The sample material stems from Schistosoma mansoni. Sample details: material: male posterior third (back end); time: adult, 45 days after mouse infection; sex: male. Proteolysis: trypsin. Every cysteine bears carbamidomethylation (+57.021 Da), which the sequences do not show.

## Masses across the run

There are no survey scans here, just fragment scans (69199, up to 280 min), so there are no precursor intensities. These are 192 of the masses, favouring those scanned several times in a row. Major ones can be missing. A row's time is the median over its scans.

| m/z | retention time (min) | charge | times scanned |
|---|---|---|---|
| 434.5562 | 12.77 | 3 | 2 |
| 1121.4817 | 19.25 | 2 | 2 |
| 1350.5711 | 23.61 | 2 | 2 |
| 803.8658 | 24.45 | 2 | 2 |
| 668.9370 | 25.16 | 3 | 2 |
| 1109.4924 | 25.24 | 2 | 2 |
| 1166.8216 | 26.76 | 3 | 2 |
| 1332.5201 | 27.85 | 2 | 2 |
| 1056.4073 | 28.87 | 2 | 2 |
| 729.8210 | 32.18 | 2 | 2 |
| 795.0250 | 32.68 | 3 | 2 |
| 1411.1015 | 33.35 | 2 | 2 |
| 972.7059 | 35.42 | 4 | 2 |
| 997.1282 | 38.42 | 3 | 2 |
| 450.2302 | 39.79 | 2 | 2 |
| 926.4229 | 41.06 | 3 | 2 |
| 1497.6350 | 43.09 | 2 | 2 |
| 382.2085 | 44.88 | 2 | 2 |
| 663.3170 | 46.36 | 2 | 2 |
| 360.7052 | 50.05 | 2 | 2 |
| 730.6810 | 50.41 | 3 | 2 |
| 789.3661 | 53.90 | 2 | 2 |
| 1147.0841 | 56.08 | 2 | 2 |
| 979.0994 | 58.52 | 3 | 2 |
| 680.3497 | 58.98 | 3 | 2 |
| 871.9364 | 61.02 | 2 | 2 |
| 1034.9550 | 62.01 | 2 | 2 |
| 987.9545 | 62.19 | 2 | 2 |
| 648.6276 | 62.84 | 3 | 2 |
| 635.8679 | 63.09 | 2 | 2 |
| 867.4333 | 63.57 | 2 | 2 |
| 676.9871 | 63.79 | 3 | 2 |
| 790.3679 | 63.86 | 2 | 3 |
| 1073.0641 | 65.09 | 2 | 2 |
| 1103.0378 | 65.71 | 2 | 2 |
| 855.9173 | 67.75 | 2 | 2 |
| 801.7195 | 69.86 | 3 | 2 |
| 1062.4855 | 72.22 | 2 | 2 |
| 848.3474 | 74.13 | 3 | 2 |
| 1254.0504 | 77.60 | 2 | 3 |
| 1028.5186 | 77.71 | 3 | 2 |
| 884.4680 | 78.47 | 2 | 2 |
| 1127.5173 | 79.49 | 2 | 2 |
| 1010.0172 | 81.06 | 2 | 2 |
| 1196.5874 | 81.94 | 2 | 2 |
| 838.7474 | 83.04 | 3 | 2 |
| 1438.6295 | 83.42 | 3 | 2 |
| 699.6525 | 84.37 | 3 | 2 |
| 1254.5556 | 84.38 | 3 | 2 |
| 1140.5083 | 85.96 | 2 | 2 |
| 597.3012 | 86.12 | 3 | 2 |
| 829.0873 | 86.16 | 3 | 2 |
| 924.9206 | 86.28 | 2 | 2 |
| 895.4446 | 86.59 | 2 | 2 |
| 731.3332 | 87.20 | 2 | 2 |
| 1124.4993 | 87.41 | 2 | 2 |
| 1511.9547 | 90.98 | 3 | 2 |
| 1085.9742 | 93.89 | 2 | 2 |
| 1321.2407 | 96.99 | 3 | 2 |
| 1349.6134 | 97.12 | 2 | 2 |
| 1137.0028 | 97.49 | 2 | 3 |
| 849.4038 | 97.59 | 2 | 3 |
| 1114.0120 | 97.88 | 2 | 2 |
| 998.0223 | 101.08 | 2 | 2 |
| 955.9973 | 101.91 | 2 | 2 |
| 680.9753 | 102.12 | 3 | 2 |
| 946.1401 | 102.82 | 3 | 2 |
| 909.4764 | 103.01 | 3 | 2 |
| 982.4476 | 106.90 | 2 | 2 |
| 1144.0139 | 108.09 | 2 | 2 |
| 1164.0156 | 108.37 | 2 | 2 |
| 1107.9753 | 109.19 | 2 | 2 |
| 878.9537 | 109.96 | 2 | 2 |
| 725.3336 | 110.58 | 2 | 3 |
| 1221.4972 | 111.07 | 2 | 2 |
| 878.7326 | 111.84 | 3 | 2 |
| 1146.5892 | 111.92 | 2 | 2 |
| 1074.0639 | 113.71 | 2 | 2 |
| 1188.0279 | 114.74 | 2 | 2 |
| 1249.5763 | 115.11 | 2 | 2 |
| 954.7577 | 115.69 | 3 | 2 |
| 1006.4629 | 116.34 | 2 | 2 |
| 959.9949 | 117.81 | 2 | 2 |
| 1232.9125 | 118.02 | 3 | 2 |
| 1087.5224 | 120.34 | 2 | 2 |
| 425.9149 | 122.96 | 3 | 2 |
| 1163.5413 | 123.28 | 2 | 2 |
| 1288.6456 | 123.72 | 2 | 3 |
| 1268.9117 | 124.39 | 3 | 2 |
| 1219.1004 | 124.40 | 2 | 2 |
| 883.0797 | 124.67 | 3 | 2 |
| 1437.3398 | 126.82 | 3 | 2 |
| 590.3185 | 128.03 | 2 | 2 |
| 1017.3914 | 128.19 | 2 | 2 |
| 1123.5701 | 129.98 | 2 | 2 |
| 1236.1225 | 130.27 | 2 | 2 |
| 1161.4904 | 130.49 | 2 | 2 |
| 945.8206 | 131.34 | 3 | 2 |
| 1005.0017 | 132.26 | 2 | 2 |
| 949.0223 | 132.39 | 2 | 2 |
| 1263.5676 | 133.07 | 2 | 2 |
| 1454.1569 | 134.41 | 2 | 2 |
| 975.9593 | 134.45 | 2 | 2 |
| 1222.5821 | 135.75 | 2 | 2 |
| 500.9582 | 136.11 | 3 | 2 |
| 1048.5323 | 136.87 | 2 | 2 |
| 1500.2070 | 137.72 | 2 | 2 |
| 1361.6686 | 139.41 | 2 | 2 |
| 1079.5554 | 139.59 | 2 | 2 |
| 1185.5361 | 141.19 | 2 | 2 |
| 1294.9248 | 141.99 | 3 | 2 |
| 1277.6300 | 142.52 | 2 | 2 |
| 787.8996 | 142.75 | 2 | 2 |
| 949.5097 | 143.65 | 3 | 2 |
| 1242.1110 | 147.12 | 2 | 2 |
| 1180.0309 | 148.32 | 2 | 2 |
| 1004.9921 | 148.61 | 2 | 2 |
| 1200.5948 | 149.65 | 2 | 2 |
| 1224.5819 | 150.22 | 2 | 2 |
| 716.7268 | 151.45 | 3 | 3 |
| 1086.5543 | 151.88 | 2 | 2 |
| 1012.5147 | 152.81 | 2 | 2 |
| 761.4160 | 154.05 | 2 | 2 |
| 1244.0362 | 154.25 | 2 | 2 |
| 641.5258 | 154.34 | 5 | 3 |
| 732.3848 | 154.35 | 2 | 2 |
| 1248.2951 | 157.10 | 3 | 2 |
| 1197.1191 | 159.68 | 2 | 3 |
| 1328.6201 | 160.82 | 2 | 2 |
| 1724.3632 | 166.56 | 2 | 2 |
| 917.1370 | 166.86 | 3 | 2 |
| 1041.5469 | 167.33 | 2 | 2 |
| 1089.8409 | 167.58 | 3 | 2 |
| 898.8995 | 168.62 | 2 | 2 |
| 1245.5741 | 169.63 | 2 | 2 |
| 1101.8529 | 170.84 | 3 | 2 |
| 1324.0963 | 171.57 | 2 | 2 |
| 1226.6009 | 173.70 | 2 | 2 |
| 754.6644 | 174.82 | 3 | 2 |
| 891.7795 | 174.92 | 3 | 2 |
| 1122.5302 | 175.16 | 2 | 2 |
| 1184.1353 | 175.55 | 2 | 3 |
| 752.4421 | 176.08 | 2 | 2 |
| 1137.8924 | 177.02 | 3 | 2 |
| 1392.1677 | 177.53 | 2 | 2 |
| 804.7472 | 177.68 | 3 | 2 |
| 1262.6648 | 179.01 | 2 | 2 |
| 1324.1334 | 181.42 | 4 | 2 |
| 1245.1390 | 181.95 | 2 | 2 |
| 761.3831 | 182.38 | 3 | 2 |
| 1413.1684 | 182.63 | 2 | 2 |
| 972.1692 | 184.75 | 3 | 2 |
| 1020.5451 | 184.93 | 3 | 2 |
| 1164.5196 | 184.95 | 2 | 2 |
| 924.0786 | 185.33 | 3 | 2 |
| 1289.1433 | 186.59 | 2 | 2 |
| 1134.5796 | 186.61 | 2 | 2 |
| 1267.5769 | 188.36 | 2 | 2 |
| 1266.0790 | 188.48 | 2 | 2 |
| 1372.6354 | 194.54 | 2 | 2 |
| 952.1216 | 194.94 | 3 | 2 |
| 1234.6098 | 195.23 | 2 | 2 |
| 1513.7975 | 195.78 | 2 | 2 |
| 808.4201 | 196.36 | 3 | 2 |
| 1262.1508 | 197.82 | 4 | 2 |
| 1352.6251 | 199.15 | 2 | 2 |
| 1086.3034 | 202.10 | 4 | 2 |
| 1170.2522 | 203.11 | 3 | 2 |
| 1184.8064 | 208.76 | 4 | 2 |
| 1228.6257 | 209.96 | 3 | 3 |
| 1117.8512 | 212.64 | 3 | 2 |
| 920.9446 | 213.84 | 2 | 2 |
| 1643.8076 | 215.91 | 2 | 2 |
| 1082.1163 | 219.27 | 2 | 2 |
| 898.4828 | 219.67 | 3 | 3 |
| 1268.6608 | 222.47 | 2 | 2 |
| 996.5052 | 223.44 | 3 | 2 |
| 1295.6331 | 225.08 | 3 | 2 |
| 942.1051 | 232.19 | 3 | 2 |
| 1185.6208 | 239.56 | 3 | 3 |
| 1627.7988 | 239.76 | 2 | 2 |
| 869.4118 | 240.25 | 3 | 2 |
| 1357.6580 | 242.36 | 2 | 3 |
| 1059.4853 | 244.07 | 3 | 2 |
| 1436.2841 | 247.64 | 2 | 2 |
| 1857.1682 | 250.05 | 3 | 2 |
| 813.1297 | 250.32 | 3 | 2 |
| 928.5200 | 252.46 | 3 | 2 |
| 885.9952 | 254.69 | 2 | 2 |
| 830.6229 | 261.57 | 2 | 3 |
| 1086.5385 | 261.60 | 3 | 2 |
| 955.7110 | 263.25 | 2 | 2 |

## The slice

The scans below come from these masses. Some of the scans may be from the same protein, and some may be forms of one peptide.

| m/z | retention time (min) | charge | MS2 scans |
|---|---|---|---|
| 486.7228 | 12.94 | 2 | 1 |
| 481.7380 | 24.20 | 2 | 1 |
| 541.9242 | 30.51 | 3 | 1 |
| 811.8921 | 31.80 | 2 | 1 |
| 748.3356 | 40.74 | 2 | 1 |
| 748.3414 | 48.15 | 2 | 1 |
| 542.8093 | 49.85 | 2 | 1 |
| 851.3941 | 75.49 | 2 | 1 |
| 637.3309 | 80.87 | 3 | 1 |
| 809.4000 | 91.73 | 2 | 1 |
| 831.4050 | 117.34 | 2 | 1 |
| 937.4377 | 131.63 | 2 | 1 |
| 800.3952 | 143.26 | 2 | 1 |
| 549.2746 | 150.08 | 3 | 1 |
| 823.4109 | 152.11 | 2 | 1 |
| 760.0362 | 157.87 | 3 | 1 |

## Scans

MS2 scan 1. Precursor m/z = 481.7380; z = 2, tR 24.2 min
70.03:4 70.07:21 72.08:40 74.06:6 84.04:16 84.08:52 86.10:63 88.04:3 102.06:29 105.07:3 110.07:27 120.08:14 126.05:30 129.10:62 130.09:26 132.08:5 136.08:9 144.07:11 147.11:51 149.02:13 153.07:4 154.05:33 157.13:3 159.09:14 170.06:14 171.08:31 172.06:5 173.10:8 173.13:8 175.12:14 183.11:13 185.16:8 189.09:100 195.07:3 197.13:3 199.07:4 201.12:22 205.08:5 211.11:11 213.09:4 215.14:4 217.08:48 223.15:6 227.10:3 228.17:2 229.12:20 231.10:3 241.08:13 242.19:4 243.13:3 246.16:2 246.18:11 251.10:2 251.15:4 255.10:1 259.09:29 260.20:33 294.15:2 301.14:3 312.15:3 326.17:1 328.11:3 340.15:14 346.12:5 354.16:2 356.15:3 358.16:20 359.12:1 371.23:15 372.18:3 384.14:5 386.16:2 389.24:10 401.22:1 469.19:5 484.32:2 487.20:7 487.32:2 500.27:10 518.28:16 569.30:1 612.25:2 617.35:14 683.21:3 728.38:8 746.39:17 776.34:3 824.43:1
Putative IDs:
1. SEEVEELK | firm, 99%
Source protein: Paramyosin (A0A3Q0KIP4)
Fragment assignments: 72.08 is immonium V | 84.04 is immonium E-H2O | 84.08 is immonium K-NH3 | 86.10 is immonium L/I | 102.06 is immonium E | 129.10 is y1-H2O | 130.09 is y1-NH3 | 147.11 is y1 | 189.09 is a2 | 199.07 is b2-H2O | 217.08 is b2 | 242.19 is y2-H2O | 260.20 is y2 | 328.11 is b3-H2O | 340.15 is EEV-H2O internal | 346.12 is b3 | 358.16 is EEV internal | 371.23 is y3-H2O | 389.24 is y3 | 487.20 is EEVE internal | 500.27 is y4-H2O | 518.28 is y4 | 617.35 is y5 | 728.38 is y6-H2O | 746.39 is y6

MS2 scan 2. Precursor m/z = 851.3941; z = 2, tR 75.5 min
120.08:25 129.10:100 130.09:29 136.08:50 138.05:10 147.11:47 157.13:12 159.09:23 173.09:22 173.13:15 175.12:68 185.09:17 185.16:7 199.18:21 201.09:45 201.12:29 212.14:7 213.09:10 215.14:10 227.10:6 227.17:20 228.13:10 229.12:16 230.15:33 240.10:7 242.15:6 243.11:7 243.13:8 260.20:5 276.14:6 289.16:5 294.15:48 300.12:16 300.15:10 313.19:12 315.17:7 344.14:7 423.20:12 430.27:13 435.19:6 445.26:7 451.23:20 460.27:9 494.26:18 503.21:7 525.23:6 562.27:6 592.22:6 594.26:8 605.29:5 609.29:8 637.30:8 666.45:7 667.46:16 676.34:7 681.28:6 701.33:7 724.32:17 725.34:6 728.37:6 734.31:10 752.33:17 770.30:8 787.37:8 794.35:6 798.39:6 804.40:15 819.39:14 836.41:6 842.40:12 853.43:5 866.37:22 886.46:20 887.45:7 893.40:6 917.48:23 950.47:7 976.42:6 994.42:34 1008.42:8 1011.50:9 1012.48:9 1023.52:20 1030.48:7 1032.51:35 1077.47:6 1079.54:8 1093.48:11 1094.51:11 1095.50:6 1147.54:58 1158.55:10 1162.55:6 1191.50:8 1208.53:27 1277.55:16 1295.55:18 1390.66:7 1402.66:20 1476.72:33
Putative IDs:
1. AELDDAHNQVDSIM[+15.9949]K | firm, 98%
Source protein: Paramyosin (A0A3Q0KIP4)
Fragment assignments: 129.10 is y1-H2O | 130.09 is y1-NH3 | 147.11 is y1 | 173.09 is a2 | 201.09 is b2 | 230.15 is y2-CH4SO | 276.14 is y2-H2O | 294.15 is y2 | 344.14 is LDD internal | 430.27 is y4-CH4SO | 494.26 is y4 | 605.29 is y11-CH4SO++ | 609.29 is y5 | 637.30 is y11++ | 724.32 is a7 | 734.31 is b7-H2O | 752.33 is b7 | 819.39 is y7-NH3 | 836.41 is y7 | 842.40 is precursor-H2O++ | 866.37 is b8 | 886.46 is y8-CH4SO | 950.47 is y8 | 976.42 is b9-H2O | 994.42 is b9 | 1023.52 is y9-CH4SO | 1093.48 is b10 | 1158.55 is y10 | 1191.50 is b11-NH3 | 1208.53 is b11 | 1277.55 is b12-H2O | 1295.55 is b12

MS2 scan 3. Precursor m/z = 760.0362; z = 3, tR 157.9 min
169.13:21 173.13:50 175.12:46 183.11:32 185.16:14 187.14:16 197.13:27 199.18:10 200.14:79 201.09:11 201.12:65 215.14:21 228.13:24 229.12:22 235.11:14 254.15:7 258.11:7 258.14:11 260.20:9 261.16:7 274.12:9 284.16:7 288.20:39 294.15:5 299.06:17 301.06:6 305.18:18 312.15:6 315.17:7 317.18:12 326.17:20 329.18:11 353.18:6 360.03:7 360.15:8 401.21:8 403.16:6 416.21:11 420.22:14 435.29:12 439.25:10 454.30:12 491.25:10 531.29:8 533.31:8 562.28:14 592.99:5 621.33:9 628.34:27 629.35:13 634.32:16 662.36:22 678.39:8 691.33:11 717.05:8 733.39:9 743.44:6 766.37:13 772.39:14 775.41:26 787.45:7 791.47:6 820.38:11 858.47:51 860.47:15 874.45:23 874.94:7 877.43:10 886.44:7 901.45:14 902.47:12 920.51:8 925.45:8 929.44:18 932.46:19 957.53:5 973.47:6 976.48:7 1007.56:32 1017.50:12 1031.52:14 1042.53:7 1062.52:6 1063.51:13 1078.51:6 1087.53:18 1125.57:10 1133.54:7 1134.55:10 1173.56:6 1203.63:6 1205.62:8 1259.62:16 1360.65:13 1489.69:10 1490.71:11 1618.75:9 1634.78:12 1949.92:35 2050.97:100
Putative IDs:
1. NLTSDLDSLRETLEEEQSAK | good, 90%
Source protein: Paramyosin (A0A3Q0KIP4)
Fragment assignments: 200.14 is a2 | 201.12 is y2-NH3 | 228.13 is b2 | 305.18 is y3 | 312.15 is b3-NH3 | 329.18 is b3 | 416.21 is b4 | 562.28 is y5 | 691.33 is y6 | 1634.78 is y14 | 1949.92 is y17 | 2050.97 is y18
Probably co-isolated: TVNLSHNYLTEFPVELCLK (3+), giving 260.20 is y2 | 315.17 is b3 | 420.22 is y3 | 533.31 is y4 | 858.47 is y7 | 929.44 is b8 | 1042.53 is b9

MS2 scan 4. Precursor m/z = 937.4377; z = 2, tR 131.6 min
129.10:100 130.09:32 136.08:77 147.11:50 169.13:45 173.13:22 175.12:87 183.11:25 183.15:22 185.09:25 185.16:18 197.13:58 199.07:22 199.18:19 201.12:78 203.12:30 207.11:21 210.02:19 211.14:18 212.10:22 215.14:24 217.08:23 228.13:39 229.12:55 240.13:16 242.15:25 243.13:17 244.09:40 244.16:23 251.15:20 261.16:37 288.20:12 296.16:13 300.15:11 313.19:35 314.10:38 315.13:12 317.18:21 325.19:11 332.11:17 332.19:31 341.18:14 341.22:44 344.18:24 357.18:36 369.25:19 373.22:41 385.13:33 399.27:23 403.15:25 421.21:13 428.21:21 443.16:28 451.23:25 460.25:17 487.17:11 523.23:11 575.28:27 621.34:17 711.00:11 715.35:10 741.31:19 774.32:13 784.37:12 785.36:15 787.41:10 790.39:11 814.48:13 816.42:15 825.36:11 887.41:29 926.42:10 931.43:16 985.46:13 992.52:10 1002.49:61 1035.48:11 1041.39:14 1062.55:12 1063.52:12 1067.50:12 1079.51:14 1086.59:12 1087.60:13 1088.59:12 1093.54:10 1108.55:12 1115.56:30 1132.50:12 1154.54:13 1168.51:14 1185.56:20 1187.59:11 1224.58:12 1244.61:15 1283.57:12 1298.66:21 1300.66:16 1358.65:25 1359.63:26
Putative IDs:
1. Q[+0.9840]SDAINELADQLDQANK | firm, 99%
Source protein: Paramyosin (A0A3Q0KIP4)
Fragment assignments: 129.10 is y1-H2O | 130.09 is y1-NH3 | 147.11 is y1 | 199.07 is b2-H2O | 217.08 is b2 | 261.16 is y2 | 300.15 is DAI internal | 314.10 is b3-H2O | 315.13 is ADQ internal | 332.11 is b3 | 332.19 is y3 | 357.18 is INE internal | 385.13 is b4-H2O | 403.15 is b4 | 428.21 is AINE internal | 460.25 is y4 | 575.28 is y5 | 741.31 is b7-H2O | 816.42 is y7 | 926.42 is b9-NH3 | 985.46 is y9-NH3 | 1002.49 is y9 | 1115.56 is y10 | 1168.51 is b11-H2O | 1244.61 is y11 | 1358.65 is y12

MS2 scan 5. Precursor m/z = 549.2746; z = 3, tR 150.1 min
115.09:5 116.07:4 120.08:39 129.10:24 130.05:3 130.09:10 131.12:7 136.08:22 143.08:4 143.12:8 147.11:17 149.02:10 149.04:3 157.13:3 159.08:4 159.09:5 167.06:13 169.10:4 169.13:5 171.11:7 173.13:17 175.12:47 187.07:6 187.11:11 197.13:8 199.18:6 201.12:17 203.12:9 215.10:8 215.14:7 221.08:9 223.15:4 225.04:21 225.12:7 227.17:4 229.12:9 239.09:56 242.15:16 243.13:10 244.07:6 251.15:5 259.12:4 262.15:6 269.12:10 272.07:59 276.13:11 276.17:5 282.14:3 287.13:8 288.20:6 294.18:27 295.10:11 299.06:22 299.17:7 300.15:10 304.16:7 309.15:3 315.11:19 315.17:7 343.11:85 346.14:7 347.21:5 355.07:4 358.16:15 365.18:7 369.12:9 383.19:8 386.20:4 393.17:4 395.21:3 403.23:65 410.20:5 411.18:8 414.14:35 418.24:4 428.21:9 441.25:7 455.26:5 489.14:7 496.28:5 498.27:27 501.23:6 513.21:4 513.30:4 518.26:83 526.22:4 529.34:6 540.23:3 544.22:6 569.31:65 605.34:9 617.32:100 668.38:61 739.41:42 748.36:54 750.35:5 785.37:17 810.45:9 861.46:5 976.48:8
Putative IDs:
1. LQGELEDLMVDVER | firm, 99%
Source protein: Paramyosin (A0A3Q0KIP4)
Fragment assignments: 175.12 is y1 | 225.12 is b2-NH3 | 242.15 is b2 | 282.14 is b3-NH3 | 287.13 is y2-NH3 | 299.17 is b3 | 300.15 is GEL internal | 304.16 is y2 | 346.14 is MVD internal | 358.16 is LED internal | 386.20 is y3-NH3 | 403.23 is y3 | 410.20 is b4-H2O | 411.18 is b4-NH3 | 428.21 is b4 | 501.23 is y4-NH3 | 518.26 is y4 | 617.32 is y5 | 748.36 is y6 | 785.37 is b7 | 976.48 is y8

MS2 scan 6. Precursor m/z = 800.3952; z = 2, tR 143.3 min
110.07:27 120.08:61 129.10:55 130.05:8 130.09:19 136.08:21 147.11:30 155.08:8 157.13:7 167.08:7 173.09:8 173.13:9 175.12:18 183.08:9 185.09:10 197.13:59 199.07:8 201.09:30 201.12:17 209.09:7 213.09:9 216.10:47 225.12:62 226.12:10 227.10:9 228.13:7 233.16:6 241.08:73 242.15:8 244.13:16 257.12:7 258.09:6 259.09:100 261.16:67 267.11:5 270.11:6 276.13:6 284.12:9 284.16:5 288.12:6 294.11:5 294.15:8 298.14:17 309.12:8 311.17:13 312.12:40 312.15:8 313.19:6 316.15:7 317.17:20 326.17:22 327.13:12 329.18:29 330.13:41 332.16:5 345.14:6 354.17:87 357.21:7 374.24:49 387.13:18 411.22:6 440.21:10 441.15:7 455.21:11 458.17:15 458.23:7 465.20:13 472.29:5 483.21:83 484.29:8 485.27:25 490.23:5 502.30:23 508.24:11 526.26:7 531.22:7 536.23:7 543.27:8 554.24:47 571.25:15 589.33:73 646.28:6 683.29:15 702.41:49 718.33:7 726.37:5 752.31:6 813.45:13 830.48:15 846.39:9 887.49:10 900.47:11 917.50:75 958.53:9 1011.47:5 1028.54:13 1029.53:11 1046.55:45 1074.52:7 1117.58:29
Putative IDs:
1. [-17.0265]-QLEEAESQLSQLNK | firm, 99%
Source protein: Paramyosin (A0A3Q0KIP4)
Fragment assignments: 129.10 is y1-H2O | 130.09 is y1-NH3 | 147.11 is y1 | 173.09 is EA-CO internal | 173.13 is LS-CO internal | 183.08 is EA-H2O internal | 197.13 is a2 | 201.09 is EA internal | 201.12 is LS internal | 216.10 is SQ internal | 225.12 is b2 | 228.13 is LN internal | 241.08 is EE-H2O internal | 242.15 is QL internal | 244.13 is y2-NH3 | 259.09 is EE internal | 261.16 is y2 | 270.11 is AES-H2O internal | 288.12 is AES internal | 311.17 is SQL-H2O internal | 312.12 is EEA-H2O internal | 326.17 is a3 | 327.13 is ESQ-H2O internal | 329.18 is SQL internal | 330.13 is EEA internal | 345.14 is ESQ internal | 354.17 is b3 | 357.21 is y3-NH3 | 374.24 is y3 | 455.21 is a4 | 458.23 is ESQL internal | 465.20 is b4-H2O | 483.21 is b4 | 484.29 is y4-H2O | 485.27 is y4-NH3 | 502.30 is y4 | 554.24 is b5 | 589.33 is y5 | 683.29 is b6 | 702.41 is y6 | 752.31 is b7-H2O | 813.45 is y7-NH3 | 830.48 is y7 | 900.47 is y8-NH3 | 917.50 is y8 | 1011.47 is b9 | 1028.54 is y9-H2O | 1029.53 is y9-NH3 | 1046.55 is y9 | 1117.58 is y10

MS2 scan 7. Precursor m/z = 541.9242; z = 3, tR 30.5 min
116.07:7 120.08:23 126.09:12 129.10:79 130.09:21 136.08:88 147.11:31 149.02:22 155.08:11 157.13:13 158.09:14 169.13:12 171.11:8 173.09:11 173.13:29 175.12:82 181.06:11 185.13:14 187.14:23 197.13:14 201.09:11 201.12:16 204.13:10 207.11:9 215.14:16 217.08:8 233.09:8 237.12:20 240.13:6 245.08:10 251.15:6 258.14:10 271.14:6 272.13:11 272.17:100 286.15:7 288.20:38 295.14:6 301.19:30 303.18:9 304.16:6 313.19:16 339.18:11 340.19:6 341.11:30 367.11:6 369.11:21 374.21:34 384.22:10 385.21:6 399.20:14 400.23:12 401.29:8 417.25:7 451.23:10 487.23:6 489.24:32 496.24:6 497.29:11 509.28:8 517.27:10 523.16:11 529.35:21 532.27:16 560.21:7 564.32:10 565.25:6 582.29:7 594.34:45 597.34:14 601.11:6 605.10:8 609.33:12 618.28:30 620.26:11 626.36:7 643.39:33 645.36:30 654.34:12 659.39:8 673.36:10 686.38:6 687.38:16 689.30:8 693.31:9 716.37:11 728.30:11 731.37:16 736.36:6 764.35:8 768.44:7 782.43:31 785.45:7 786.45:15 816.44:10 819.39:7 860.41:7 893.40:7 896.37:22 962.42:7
Putative IDs:
1. KYADSQAELEN[+0.9840]AQR | firm, 99%
Source protein: Paramyosin (A0A3Q0KIP4)
Fragment assignments: 136.08 is immonium Y | 158.09 is y1-NH3 | 175.12 is y1 | 286.15 is y2-NH3 | 303.18 is y2 | 374.21 is y3 | 489.24 is y4 | 565.25 is b5 | 618.28 is y5 | 693.31 is b6 | 731.37 is y6 | 736.36 is a7 | 764.35 is b7 | 860.41 is y7 | 893.40 is b8

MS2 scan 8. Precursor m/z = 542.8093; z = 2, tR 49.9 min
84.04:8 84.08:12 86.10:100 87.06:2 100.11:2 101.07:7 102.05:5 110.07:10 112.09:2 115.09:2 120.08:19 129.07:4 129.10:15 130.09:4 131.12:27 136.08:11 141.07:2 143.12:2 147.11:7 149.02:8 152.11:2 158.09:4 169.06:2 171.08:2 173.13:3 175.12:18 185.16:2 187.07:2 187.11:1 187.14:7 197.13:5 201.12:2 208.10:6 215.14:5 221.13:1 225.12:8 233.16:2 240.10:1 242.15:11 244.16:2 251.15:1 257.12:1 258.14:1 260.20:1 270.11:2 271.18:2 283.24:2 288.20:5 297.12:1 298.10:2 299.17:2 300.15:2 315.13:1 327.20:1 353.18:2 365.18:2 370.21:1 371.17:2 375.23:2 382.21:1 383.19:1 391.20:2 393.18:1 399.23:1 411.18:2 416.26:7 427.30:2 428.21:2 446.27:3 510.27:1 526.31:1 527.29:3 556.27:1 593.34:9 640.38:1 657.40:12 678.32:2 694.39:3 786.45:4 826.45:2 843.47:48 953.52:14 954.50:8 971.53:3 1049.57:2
Putative IDs:
1. LQGELQQLR | firm, 99%
Source protein: Paramyosin (A0A3Q0KIP4)
Fragment assignments: 84.04 is immonium E-H2O | 86.10 is immonium L/I | 101.07 is immonium Q | 102.05 is immonium E | 112.09 is immonium R-NH3 | 158.09 is y1-NH3 | 169.06 is GE-H2O internal | 175.12 is y1 | 187.07 is GE internal | 225.12 is b2-NH3 | 242.15 is b2 | 257.12 is QQ internal | 271.18 is a3 | 288.20 is y2 | 297.12 is QGE-H2O internal | 299.17 is b3 | 300.15 is GEL internal | 315.13 is QGE internal | 370.21 is LQQ internal | 399.23 is y3-NH3 | 411.18 is b4-NH3 | 416.26 is y3 | 428.21 is b4 | 526.31 is y4-H2O | 527.29 is y4-NH3 | 640.38 is y5-NH3 | 657.40 is y5 | 786.45 is y6 | 826.45 is y7-NH3 | 843.47 is y7 | 953.52 is y8-H2O | 954.50 is y8-NH3 | 971.53 is y8

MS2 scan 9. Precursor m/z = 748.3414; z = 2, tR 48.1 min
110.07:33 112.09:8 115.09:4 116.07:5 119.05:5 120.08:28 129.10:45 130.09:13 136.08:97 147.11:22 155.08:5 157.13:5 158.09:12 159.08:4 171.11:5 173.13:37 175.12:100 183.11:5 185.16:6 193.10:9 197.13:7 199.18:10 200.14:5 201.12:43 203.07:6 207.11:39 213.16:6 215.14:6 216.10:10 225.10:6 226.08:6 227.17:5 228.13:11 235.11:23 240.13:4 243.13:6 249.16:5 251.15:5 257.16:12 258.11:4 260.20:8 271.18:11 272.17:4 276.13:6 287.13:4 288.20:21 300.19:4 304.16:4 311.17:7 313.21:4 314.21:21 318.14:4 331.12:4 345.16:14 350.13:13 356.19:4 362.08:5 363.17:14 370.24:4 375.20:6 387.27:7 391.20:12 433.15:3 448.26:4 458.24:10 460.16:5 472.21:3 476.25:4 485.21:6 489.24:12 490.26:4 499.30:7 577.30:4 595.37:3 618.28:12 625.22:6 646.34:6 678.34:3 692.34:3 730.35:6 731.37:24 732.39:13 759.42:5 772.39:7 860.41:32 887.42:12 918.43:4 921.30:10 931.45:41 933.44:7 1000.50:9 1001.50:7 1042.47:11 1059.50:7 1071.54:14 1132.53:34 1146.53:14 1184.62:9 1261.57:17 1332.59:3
Against scan 7, the neutral mass is about 128.08 Da lighter. The peaks in common include that scan's y1, y4, y5, y6 and y7.
Putative IDs:
1. YADSQAELENAQ[+0.9840]R | firm, 99%
Source protein: Paramyosin (A0A3Q0KIP4)
Fragment assignments: 112.09 is immonium R-NH3 | 136.08 is immonium Y | 158.09 is y1-NH3 | 175.12 is y1 | 207.11 is a2 | 235.11 is b2 | 287.13 is y2-NH3 | 304.16 is y2 | 331.12 is DSQ internal | 350.13 is b3 | 375.20 is y3 | 472.21 is y4-NH3 | 489.24 is y4 | 618.28 is y5 | 731.37 is y6 | 860.41 is y7 | 931.45 is y8 | 1042.47 is y9-NH3 | 1059.50 is y9 | 1146.53 is y10 | 1261.57 is y11 | 1332.59 is y12

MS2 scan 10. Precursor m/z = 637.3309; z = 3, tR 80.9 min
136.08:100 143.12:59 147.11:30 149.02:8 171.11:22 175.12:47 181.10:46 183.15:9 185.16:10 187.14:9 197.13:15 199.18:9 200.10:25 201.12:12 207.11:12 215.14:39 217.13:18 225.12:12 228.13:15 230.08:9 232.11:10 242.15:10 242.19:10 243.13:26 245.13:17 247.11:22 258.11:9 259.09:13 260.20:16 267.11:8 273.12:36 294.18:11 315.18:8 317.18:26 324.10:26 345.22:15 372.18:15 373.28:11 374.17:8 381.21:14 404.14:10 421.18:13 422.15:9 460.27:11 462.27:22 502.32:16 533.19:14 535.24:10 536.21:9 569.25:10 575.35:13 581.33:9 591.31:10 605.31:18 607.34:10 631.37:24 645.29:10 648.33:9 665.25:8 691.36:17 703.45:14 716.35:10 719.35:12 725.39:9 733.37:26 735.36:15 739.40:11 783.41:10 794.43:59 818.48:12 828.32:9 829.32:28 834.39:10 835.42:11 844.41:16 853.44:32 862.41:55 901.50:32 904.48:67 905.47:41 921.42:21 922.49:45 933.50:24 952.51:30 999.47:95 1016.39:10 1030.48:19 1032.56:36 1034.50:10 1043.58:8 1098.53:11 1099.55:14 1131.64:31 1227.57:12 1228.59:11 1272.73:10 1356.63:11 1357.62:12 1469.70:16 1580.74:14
Putative IDs:
1. LKAQLEEVHEQMEGLR | firm, 99%
Source protein: Paramyosin (A0A3Q0KIP4)
Fragment assignments: 175.12 is y1 | 242.19 is b2 | 345.22 is y3 | 372.18 is LEE internal | 605.31 is y5 | 716.35 is y6-NH3 | 733.37 is y6 | 735.36 is y12++ | 794.43 is b7-H2O | 862.41 is y7 | 999.47 is y8 | 1098.53 is y9 | 1227.57 is y10 | 1356.63 is y11 | 1469.70 is y12 | 1580.74 is y13-NH3
Probably co-isolated: YCEDNVVVDDKLVTSR (3+), giving 324.10 is b2 | 462.27 is y4 | 575.35 is y5 | 703.45 is y6 | 818.48 is y7 | 933.50 is y8 | 1032.56 is y9 | 1131.64 is y10

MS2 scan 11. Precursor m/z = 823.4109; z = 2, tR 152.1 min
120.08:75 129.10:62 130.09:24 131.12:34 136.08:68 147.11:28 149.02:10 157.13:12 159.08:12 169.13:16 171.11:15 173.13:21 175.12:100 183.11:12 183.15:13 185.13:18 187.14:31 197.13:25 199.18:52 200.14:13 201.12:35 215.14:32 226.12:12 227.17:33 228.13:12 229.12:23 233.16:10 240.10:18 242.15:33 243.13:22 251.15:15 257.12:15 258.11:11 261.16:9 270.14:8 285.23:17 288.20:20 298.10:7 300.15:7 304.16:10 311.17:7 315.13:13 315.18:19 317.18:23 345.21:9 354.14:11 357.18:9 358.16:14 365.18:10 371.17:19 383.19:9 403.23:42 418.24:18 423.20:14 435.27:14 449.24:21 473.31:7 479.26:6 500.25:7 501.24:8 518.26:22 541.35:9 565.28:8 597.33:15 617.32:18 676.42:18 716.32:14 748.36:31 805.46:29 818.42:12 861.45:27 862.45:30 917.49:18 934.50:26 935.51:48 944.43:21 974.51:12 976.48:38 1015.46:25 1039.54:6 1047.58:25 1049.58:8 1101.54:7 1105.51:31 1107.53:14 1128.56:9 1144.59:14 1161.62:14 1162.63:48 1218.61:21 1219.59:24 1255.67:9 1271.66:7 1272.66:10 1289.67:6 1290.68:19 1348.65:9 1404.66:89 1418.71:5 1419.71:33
Same neutral mass as scan 5, at another charge, but 2 min later. Shared peaks include that scan's b2, y1, y2, y3, y4, y5, y6 and y8.
Putative IDs:
1. LQGELEDLMVDVER | firm, 99%
Source protein: Paramyosin (A0A3Q0KIP4)
Fragment assignments: 175.12 is y1 | 242.15 is b2 | 300.15 is GEL internal | 304.16 is y2 | 315.13 is QGE internal | 358.16 is LED internal | 403.23 is y3 | 500.25 is y4-H2O | 501.24 is y4-NH3 | 518.26 is y4 | 617.32 is y5 | 748.36 is y6 | 861.45 is y7 | 976.48 is y8 | 1105.51 is y9 | 1128.56 is b10 | 1218.61 is y10 | 1404.66 is y12
Probably co-isolated: LLEQNLEEQLFLR (2+), giving 227.17 is b2 | 288.20 is y2 | 435.27 is y3 | 676.42 is y5 | 805.46 is y6 | 934.50 is y7 | 1047.58 is y8 | 1161.62 is y9

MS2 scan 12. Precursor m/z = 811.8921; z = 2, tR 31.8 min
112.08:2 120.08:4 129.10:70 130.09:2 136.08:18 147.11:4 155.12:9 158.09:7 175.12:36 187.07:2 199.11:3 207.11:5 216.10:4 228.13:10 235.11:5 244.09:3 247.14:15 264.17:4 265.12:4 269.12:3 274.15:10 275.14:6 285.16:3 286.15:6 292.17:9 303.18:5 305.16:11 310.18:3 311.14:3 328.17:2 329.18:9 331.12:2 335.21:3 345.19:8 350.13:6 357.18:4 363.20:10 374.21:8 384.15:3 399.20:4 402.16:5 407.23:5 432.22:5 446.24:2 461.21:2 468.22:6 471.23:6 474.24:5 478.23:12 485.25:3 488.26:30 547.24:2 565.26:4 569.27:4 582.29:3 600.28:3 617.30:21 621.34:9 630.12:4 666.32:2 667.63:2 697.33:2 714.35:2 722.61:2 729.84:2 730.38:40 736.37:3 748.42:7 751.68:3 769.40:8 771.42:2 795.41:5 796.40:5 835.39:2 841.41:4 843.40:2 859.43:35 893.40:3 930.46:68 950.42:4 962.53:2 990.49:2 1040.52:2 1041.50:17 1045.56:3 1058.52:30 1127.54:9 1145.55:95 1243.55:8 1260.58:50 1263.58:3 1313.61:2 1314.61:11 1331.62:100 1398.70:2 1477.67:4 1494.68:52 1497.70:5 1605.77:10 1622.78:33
Relative to scan 7, the neutral mass is about 0.98 Da lighter. Recurring here: that scan's b5, b8, y1, y2 and y3. Moved by the same mass: scan 7's y4 to 488.26, y5 to 617.30, y6 to 730.38, y7 to 859.43.
Putative IDs:
1. KYADSQAELENAQR | firm, 99%
Source protein: Paramyosin (A0A3Q0KIP4)
Fragment assignments: 136.08 is immonium Y | 158.09 is y1-NH3 | 175.12 is y1 | 187.07 is AD internal | 207.11 is YA-CO internal | 216.10 is SQ internal | 235.11 is YA internal | 244.09 is EN internal | 264.17 is a2 | 274.15 is b2-H2O | 275.14 is b2-NH3 | 286.15 is y2-NH3 | 292.17 is b2 | 303.18 is y2 | 331.12 is DSQ internal | 335.21 is a3 | 345.19 is b3-H2O | 350.13 is YAD internal | 357.18 is y3-NH3 | 363.20 is b3 | 374.21 is y3 | 402.16 is ADSQ internal | 461.21 is b4-NH3 | 471.23 is y4-NH3 | 478.23 is b4 | 488.26 is y4 | 565.26 is b5 | 600.28 is y5-NH3 | 617.30 is y5 | 666.32 is y12++ | 730.38 is y6 | 841.41 is y7-H2O | 859.43 is y7 | 893.40 is b8 | 930.46 is y8 | 1040.52 is y9-H2O | 1041.50 is y9-NH3 | 1058.52 is y9 | 1127.54 is y10-H2O | 1145.55 is y10 | 1243.55 is y11-NH3 | 1260.58 is y11 | 1313.61 is y12-H2O | 1331.62 is y12 | 1494.68 is y13 | 1622.78 is precursor

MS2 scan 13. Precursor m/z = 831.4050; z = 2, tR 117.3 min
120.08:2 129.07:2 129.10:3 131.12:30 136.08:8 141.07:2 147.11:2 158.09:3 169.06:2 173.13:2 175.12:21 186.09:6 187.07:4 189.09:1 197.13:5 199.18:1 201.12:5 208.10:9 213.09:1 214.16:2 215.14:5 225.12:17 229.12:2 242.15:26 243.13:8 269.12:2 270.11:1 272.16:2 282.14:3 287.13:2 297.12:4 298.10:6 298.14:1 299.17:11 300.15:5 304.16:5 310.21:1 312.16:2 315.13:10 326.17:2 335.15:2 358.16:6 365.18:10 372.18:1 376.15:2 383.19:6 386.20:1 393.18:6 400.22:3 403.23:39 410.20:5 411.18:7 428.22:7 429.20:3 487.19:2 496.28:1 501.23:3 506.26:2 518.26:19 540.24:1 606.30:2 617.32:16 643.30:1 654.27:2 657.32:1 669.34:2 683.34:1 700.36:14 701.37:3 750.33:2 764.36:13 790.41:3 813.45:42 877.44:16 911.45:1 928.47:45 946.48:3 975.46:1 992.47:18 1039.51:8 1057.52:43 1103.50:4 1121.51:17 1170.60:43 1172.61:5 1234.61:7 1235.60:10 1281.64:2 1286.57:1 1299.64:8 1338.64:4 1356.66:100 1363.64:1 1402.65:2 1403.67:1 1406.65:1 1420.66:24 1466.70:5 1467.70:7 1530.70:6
Compared with scan 11, the neutral mass is about 15.99 Da heavier. The peaks in common include scan 11's b2, y1, y2, y3, y4 and y5. Moved by the same mass: that scan's y6 to 764.36, y7 to 877.44, y8 to 992.47, y9 to 1121.51, y10 to 1234.61.
Putative IDs:
1. LQGELEDLM[+15.9949]VDVER | firm, 99%
Source protein: Paramyosin (A0A3Q0KIP4)
Fragment assignments: 158.09 is y1-NH3 | 175.12 is y1 | 214.16 is a2 | 225.12 is b2-NH3 | 242.15 is b2 | 282.14 is b3-NH3 | 287.13 is y2-NH3 | 297.12 is QGE-H2O internal | 299.17 is b3 | 304.16 is y2 | 315.13 is QGE internal | 358.16 is LED internal | 376.15 is DLM[+15.9949] internal | 386.20 is y3-NH3 | 400.22 is a4 | 403.23 is y3 | 410.20 is b4-H2O | 411.18 is b4-NH3 | 428.22 is b4 | 501.23 is y4-NH3 | 518.26 is y4 | 617.32 is y5 | 700.36 is y6-CH4SO | 764.36 is y6 | 813.45 is y7-CH4SO | 877.44 is y7 | 928.47 is y8-CH4SO | 992.47 is y8 | 1057.52 is y9-CH4SO | 1103.50 is y9-H2O | 1121.51 is y9 | 1170.60 is y10-CH4SO | 1234.61 is y10 | 1235.60 is y10 isotope | 1299.64 is y11-CH4SO | 1356.66 is y12-CH4SO | 1363.64 is y11 | 1402.65 is y12-H2O | 1420.66 is y12 | 1530.70 is y13-H2O

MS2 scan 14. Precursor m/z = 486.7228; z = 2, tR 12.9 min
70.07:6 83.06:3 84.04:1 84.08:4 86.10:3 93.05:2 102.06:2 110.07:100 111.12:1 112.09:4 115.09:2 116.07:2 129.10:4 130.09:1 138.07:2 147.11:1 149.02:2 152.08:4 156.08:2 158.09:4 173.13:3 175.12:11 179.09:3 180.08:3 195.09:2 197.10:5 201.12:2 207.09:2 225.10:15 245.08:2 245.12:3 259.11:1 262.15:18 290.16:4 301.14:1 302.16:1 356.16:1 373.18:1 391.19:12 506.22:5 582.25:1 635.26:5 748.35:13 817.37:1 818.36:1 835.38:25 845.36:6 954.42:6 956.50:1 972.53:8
Putative IDs:
1. HSLEDESR | firm, 99%
Source protein: Paramyosin (A0A3Q0KIP4)
Fragment assignments: 84.04 is immonium E-H2O | 86.10 is immonium L/I | 102.06 is immonium E | 110.07 is immonium H | 112.09 is immonium R-NH3 | 158.09 is y1-NH3 | 173.13 is SL-CO internal | 175.12 is y1 | 197.10 is a2 | 201.12 is SL internal | 207.09 is b2-H2O | 225.10 is b2 | 245.08 is ED internal | 245.12 is y2-NH3 | 262.15 is y2 | 373.18 is y3-H2O | 391.19 is y3 | 506.22 is y4 | 582.25 is b5 | 635.26 is y5 | 748.35 is y6 | 817.37 is y7-H2O | 818.36 is y7-NH3 | 835.38 is y7

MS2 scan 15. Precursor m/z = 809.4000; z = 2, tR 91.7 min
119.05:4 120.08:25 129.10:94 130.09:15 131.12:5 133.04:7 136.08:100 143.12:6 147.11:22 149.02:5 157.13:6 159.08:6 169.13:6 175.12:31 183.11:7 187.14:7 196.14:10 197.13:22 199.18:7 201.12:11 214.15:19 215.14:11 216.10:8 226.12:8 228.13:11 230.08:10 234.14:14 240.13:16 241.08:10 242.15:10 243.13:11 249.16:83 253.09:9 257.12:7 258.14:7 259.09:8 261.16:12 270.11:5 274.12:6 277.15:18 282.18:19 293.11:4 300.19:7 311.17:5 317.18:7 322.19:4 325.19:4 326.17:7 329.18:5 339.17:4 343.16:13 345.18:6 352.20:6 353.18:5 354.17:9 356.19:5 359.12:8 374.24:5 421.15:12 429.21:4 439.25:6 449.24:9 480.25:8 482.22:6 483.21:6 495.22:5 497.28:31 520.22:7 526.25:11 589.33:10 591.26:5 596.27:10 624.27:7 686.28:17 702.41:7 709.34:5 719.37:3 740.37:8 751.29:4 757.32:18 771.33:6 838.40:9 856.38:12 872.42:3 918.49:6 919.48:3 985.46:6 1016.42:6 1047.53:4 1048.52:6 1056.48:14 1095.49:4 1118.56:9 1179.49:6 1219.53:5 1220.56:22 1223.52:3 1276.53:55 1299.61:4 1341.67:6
Relative to scan 6, this peptide measures about 18.01 Da heavier. Shared peaks include that scan's y1, y2, y3, y5 and y6.
Putative IDs:
1. QLEEAESQ[+0.9840]LSQLNK | good, 90%
Source protein: Paramyosin (A0A3Q0KIP4)
Fragment assignments: 129.10 is y1-H2O | 130.09 is y1-NH3 | 147.11 is y1 | 214.15 is a2 | 242.15 is b2 | 261.16 is y2 | 353.18 is b3-H2O | 354.17 is b3-NH3 | 374.24 is y3 | 482.22 is b4-H2O | 483.21 is b4-NH3 | 589.33 is y5 | 702.41 is y6 | 918.49 is y8 | 1047.53 is y9 | 1118.56 is y10

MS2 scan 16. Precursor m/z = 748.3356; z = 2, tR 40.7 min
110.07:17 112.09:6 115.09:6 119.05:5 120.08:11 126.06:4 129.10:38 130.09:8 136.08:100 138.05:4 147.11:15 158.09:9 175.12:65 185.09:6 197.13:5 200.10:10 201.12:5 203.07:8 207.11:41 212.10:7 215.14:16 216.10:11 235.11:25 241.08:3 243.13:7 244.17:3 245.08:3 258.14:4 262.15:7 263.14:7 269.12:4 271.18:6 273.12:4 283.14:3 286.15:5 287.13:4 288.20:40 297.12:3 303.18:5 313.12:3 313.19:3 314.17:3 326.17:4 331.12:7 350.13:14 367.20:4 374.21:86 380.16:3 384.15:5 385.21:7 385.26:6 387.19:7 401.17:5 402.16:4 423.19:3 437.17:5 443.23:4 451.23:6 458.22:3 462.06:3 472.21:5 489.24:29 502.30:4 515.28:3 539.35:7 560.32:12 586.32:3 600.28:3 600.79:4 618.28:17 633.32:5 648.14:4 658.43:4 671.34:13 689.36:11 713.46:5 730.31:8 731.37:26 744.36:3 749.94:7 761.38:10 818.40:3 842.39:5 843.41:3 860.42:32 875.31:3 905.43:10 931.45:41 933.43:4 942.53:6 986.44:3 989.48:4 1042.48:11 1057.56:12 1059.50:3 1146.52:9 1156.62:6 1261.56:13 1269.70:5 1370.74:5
Same precursor as scan 9, but 7 min earlier. A modification may sit on another residue here, which would move the fragments between the two sites. The peaks in common include that scan's y4, y5, y6, y7, y8, y9, y10 and y11.
Putative IDs:
1. YADSQAELEN[+0.9840]AQR | firm, 99%
Source protein: Paramyosin (A0A3Q0KIP4)
Fragment assignments: 112.09 is immonium R-NH3 | 136.08 is immonium Y | 158.09 is y1-NH3 | 175.12 is y1 | 200.10 is QA internal | 203.07 is DS internal | 207.11 is a2 | 215.14 is EL-CO internal | 216.10 is SQ internal | 235.11 is b2 | 243.13 is EL internal | 245.08 is EN[+0.9840] internal | 269.12 is SQA-H2O internal | 286.15 is y2-NH3 | 287.13 is SQA internal | 303.18 is y2 | 314.17 is AEL internal | 331.12 is DSQ internal | 350.13 is b3 | 374.21 is y3 | 402.16 is ADSQ internal | 437.17 is b4 | 472.21 is y4-NH3 | 489.24 is y4 | 600.28 is y5-H2O | 618.28 is y5 | 731.37 is y6 | 842.39 is y7-H2O | 860.42 is y7 | 931.45 is y8 | 1042.48 is y9-NH3 | 1059.50 is y9 | 1146.52 is y10 | 1261.56 is y11

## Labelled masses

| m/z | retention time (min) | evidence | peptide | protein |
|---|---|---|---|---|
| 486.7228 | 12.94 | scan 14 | HSLEDESR | Paramyosin (A0A3Q0KIP4) |
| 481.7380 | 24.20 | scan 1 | SEEVEELK | Paramyosin (A0A3Q0KIP4) |
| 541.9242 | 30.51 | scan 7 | KYADSQAELEN[+0.9840]AQR | Paramyosin (A0A3Q0KIP4) |
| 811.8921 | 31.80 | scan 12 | KYADSQAELENAQR | Paramyosin (A0A3Q0KIP4) |
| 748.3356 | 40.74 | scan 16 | YADSQAELEN[+0.9840]AQR | Paramyosin (A0A3Q0KIP4) |
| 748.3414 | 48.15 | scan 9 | YADSQAELENAQ[+0.9840]R | Paramyosin (A0A3Q0KIP4) |
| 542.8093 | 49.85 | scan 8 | LQGELQQLR | Paramyosin (A0A3Q0KIP4) |
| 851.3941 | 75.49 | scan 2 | AELDDAHNQVDSIM[+15.9949]K | Paramyosin (A0A3Q0KIP4) |
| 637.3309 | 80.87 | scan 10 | LKAQLEEVHEQMEGLR | Paramyosin (A0A3Q0KIP4) |
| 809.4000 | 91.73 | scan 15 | QLEEAESQ[+0.9840]LSQLNK | Paramyosin (A0A3Q0KIP4) |
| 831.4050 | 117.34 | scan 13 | LQGELEDLM[+15.9949]VDVER | Paramyosin (A0A3Q0KIP4) |
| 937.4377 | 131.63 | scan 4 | Q[+0.9840]SDAINELADQLDQANK | Paramyosin (A0A3Q0KIP4) |
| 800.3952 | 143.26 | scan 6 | [-17.0265]-QLEEAESQLSQLNK | Paramyosin (A0A3Q0KIP4) |
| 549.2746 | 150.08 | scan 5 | LQGELEDLMVDVER | Paramyosin (A0A3Q0KIP4) |
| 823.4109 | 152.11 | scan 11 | LQGELEDLMVDVER | Paramyosin (A0A3Q0KIP4) |
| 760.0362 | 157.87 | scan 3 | NLTSDLDSLRETLEEEQSAK | Paramyosin (A0A3Q0KIP4) |

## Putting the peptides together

- Scans 1, 2, 3, 4, 5, 6, 7, 8, 9, 10, 11, 12, 13, 14, 15 and 16: 11 peptides of Paramyosin (A0A3Q0KIP4). These scans cover residues 1182-1198, 1212-1226, 1276-1289, 1303-1310, 1321-1340, 1350-1358, 1369-1376, 1407-1420, 1445-1458 and 1470-1485 of its 1946 residues.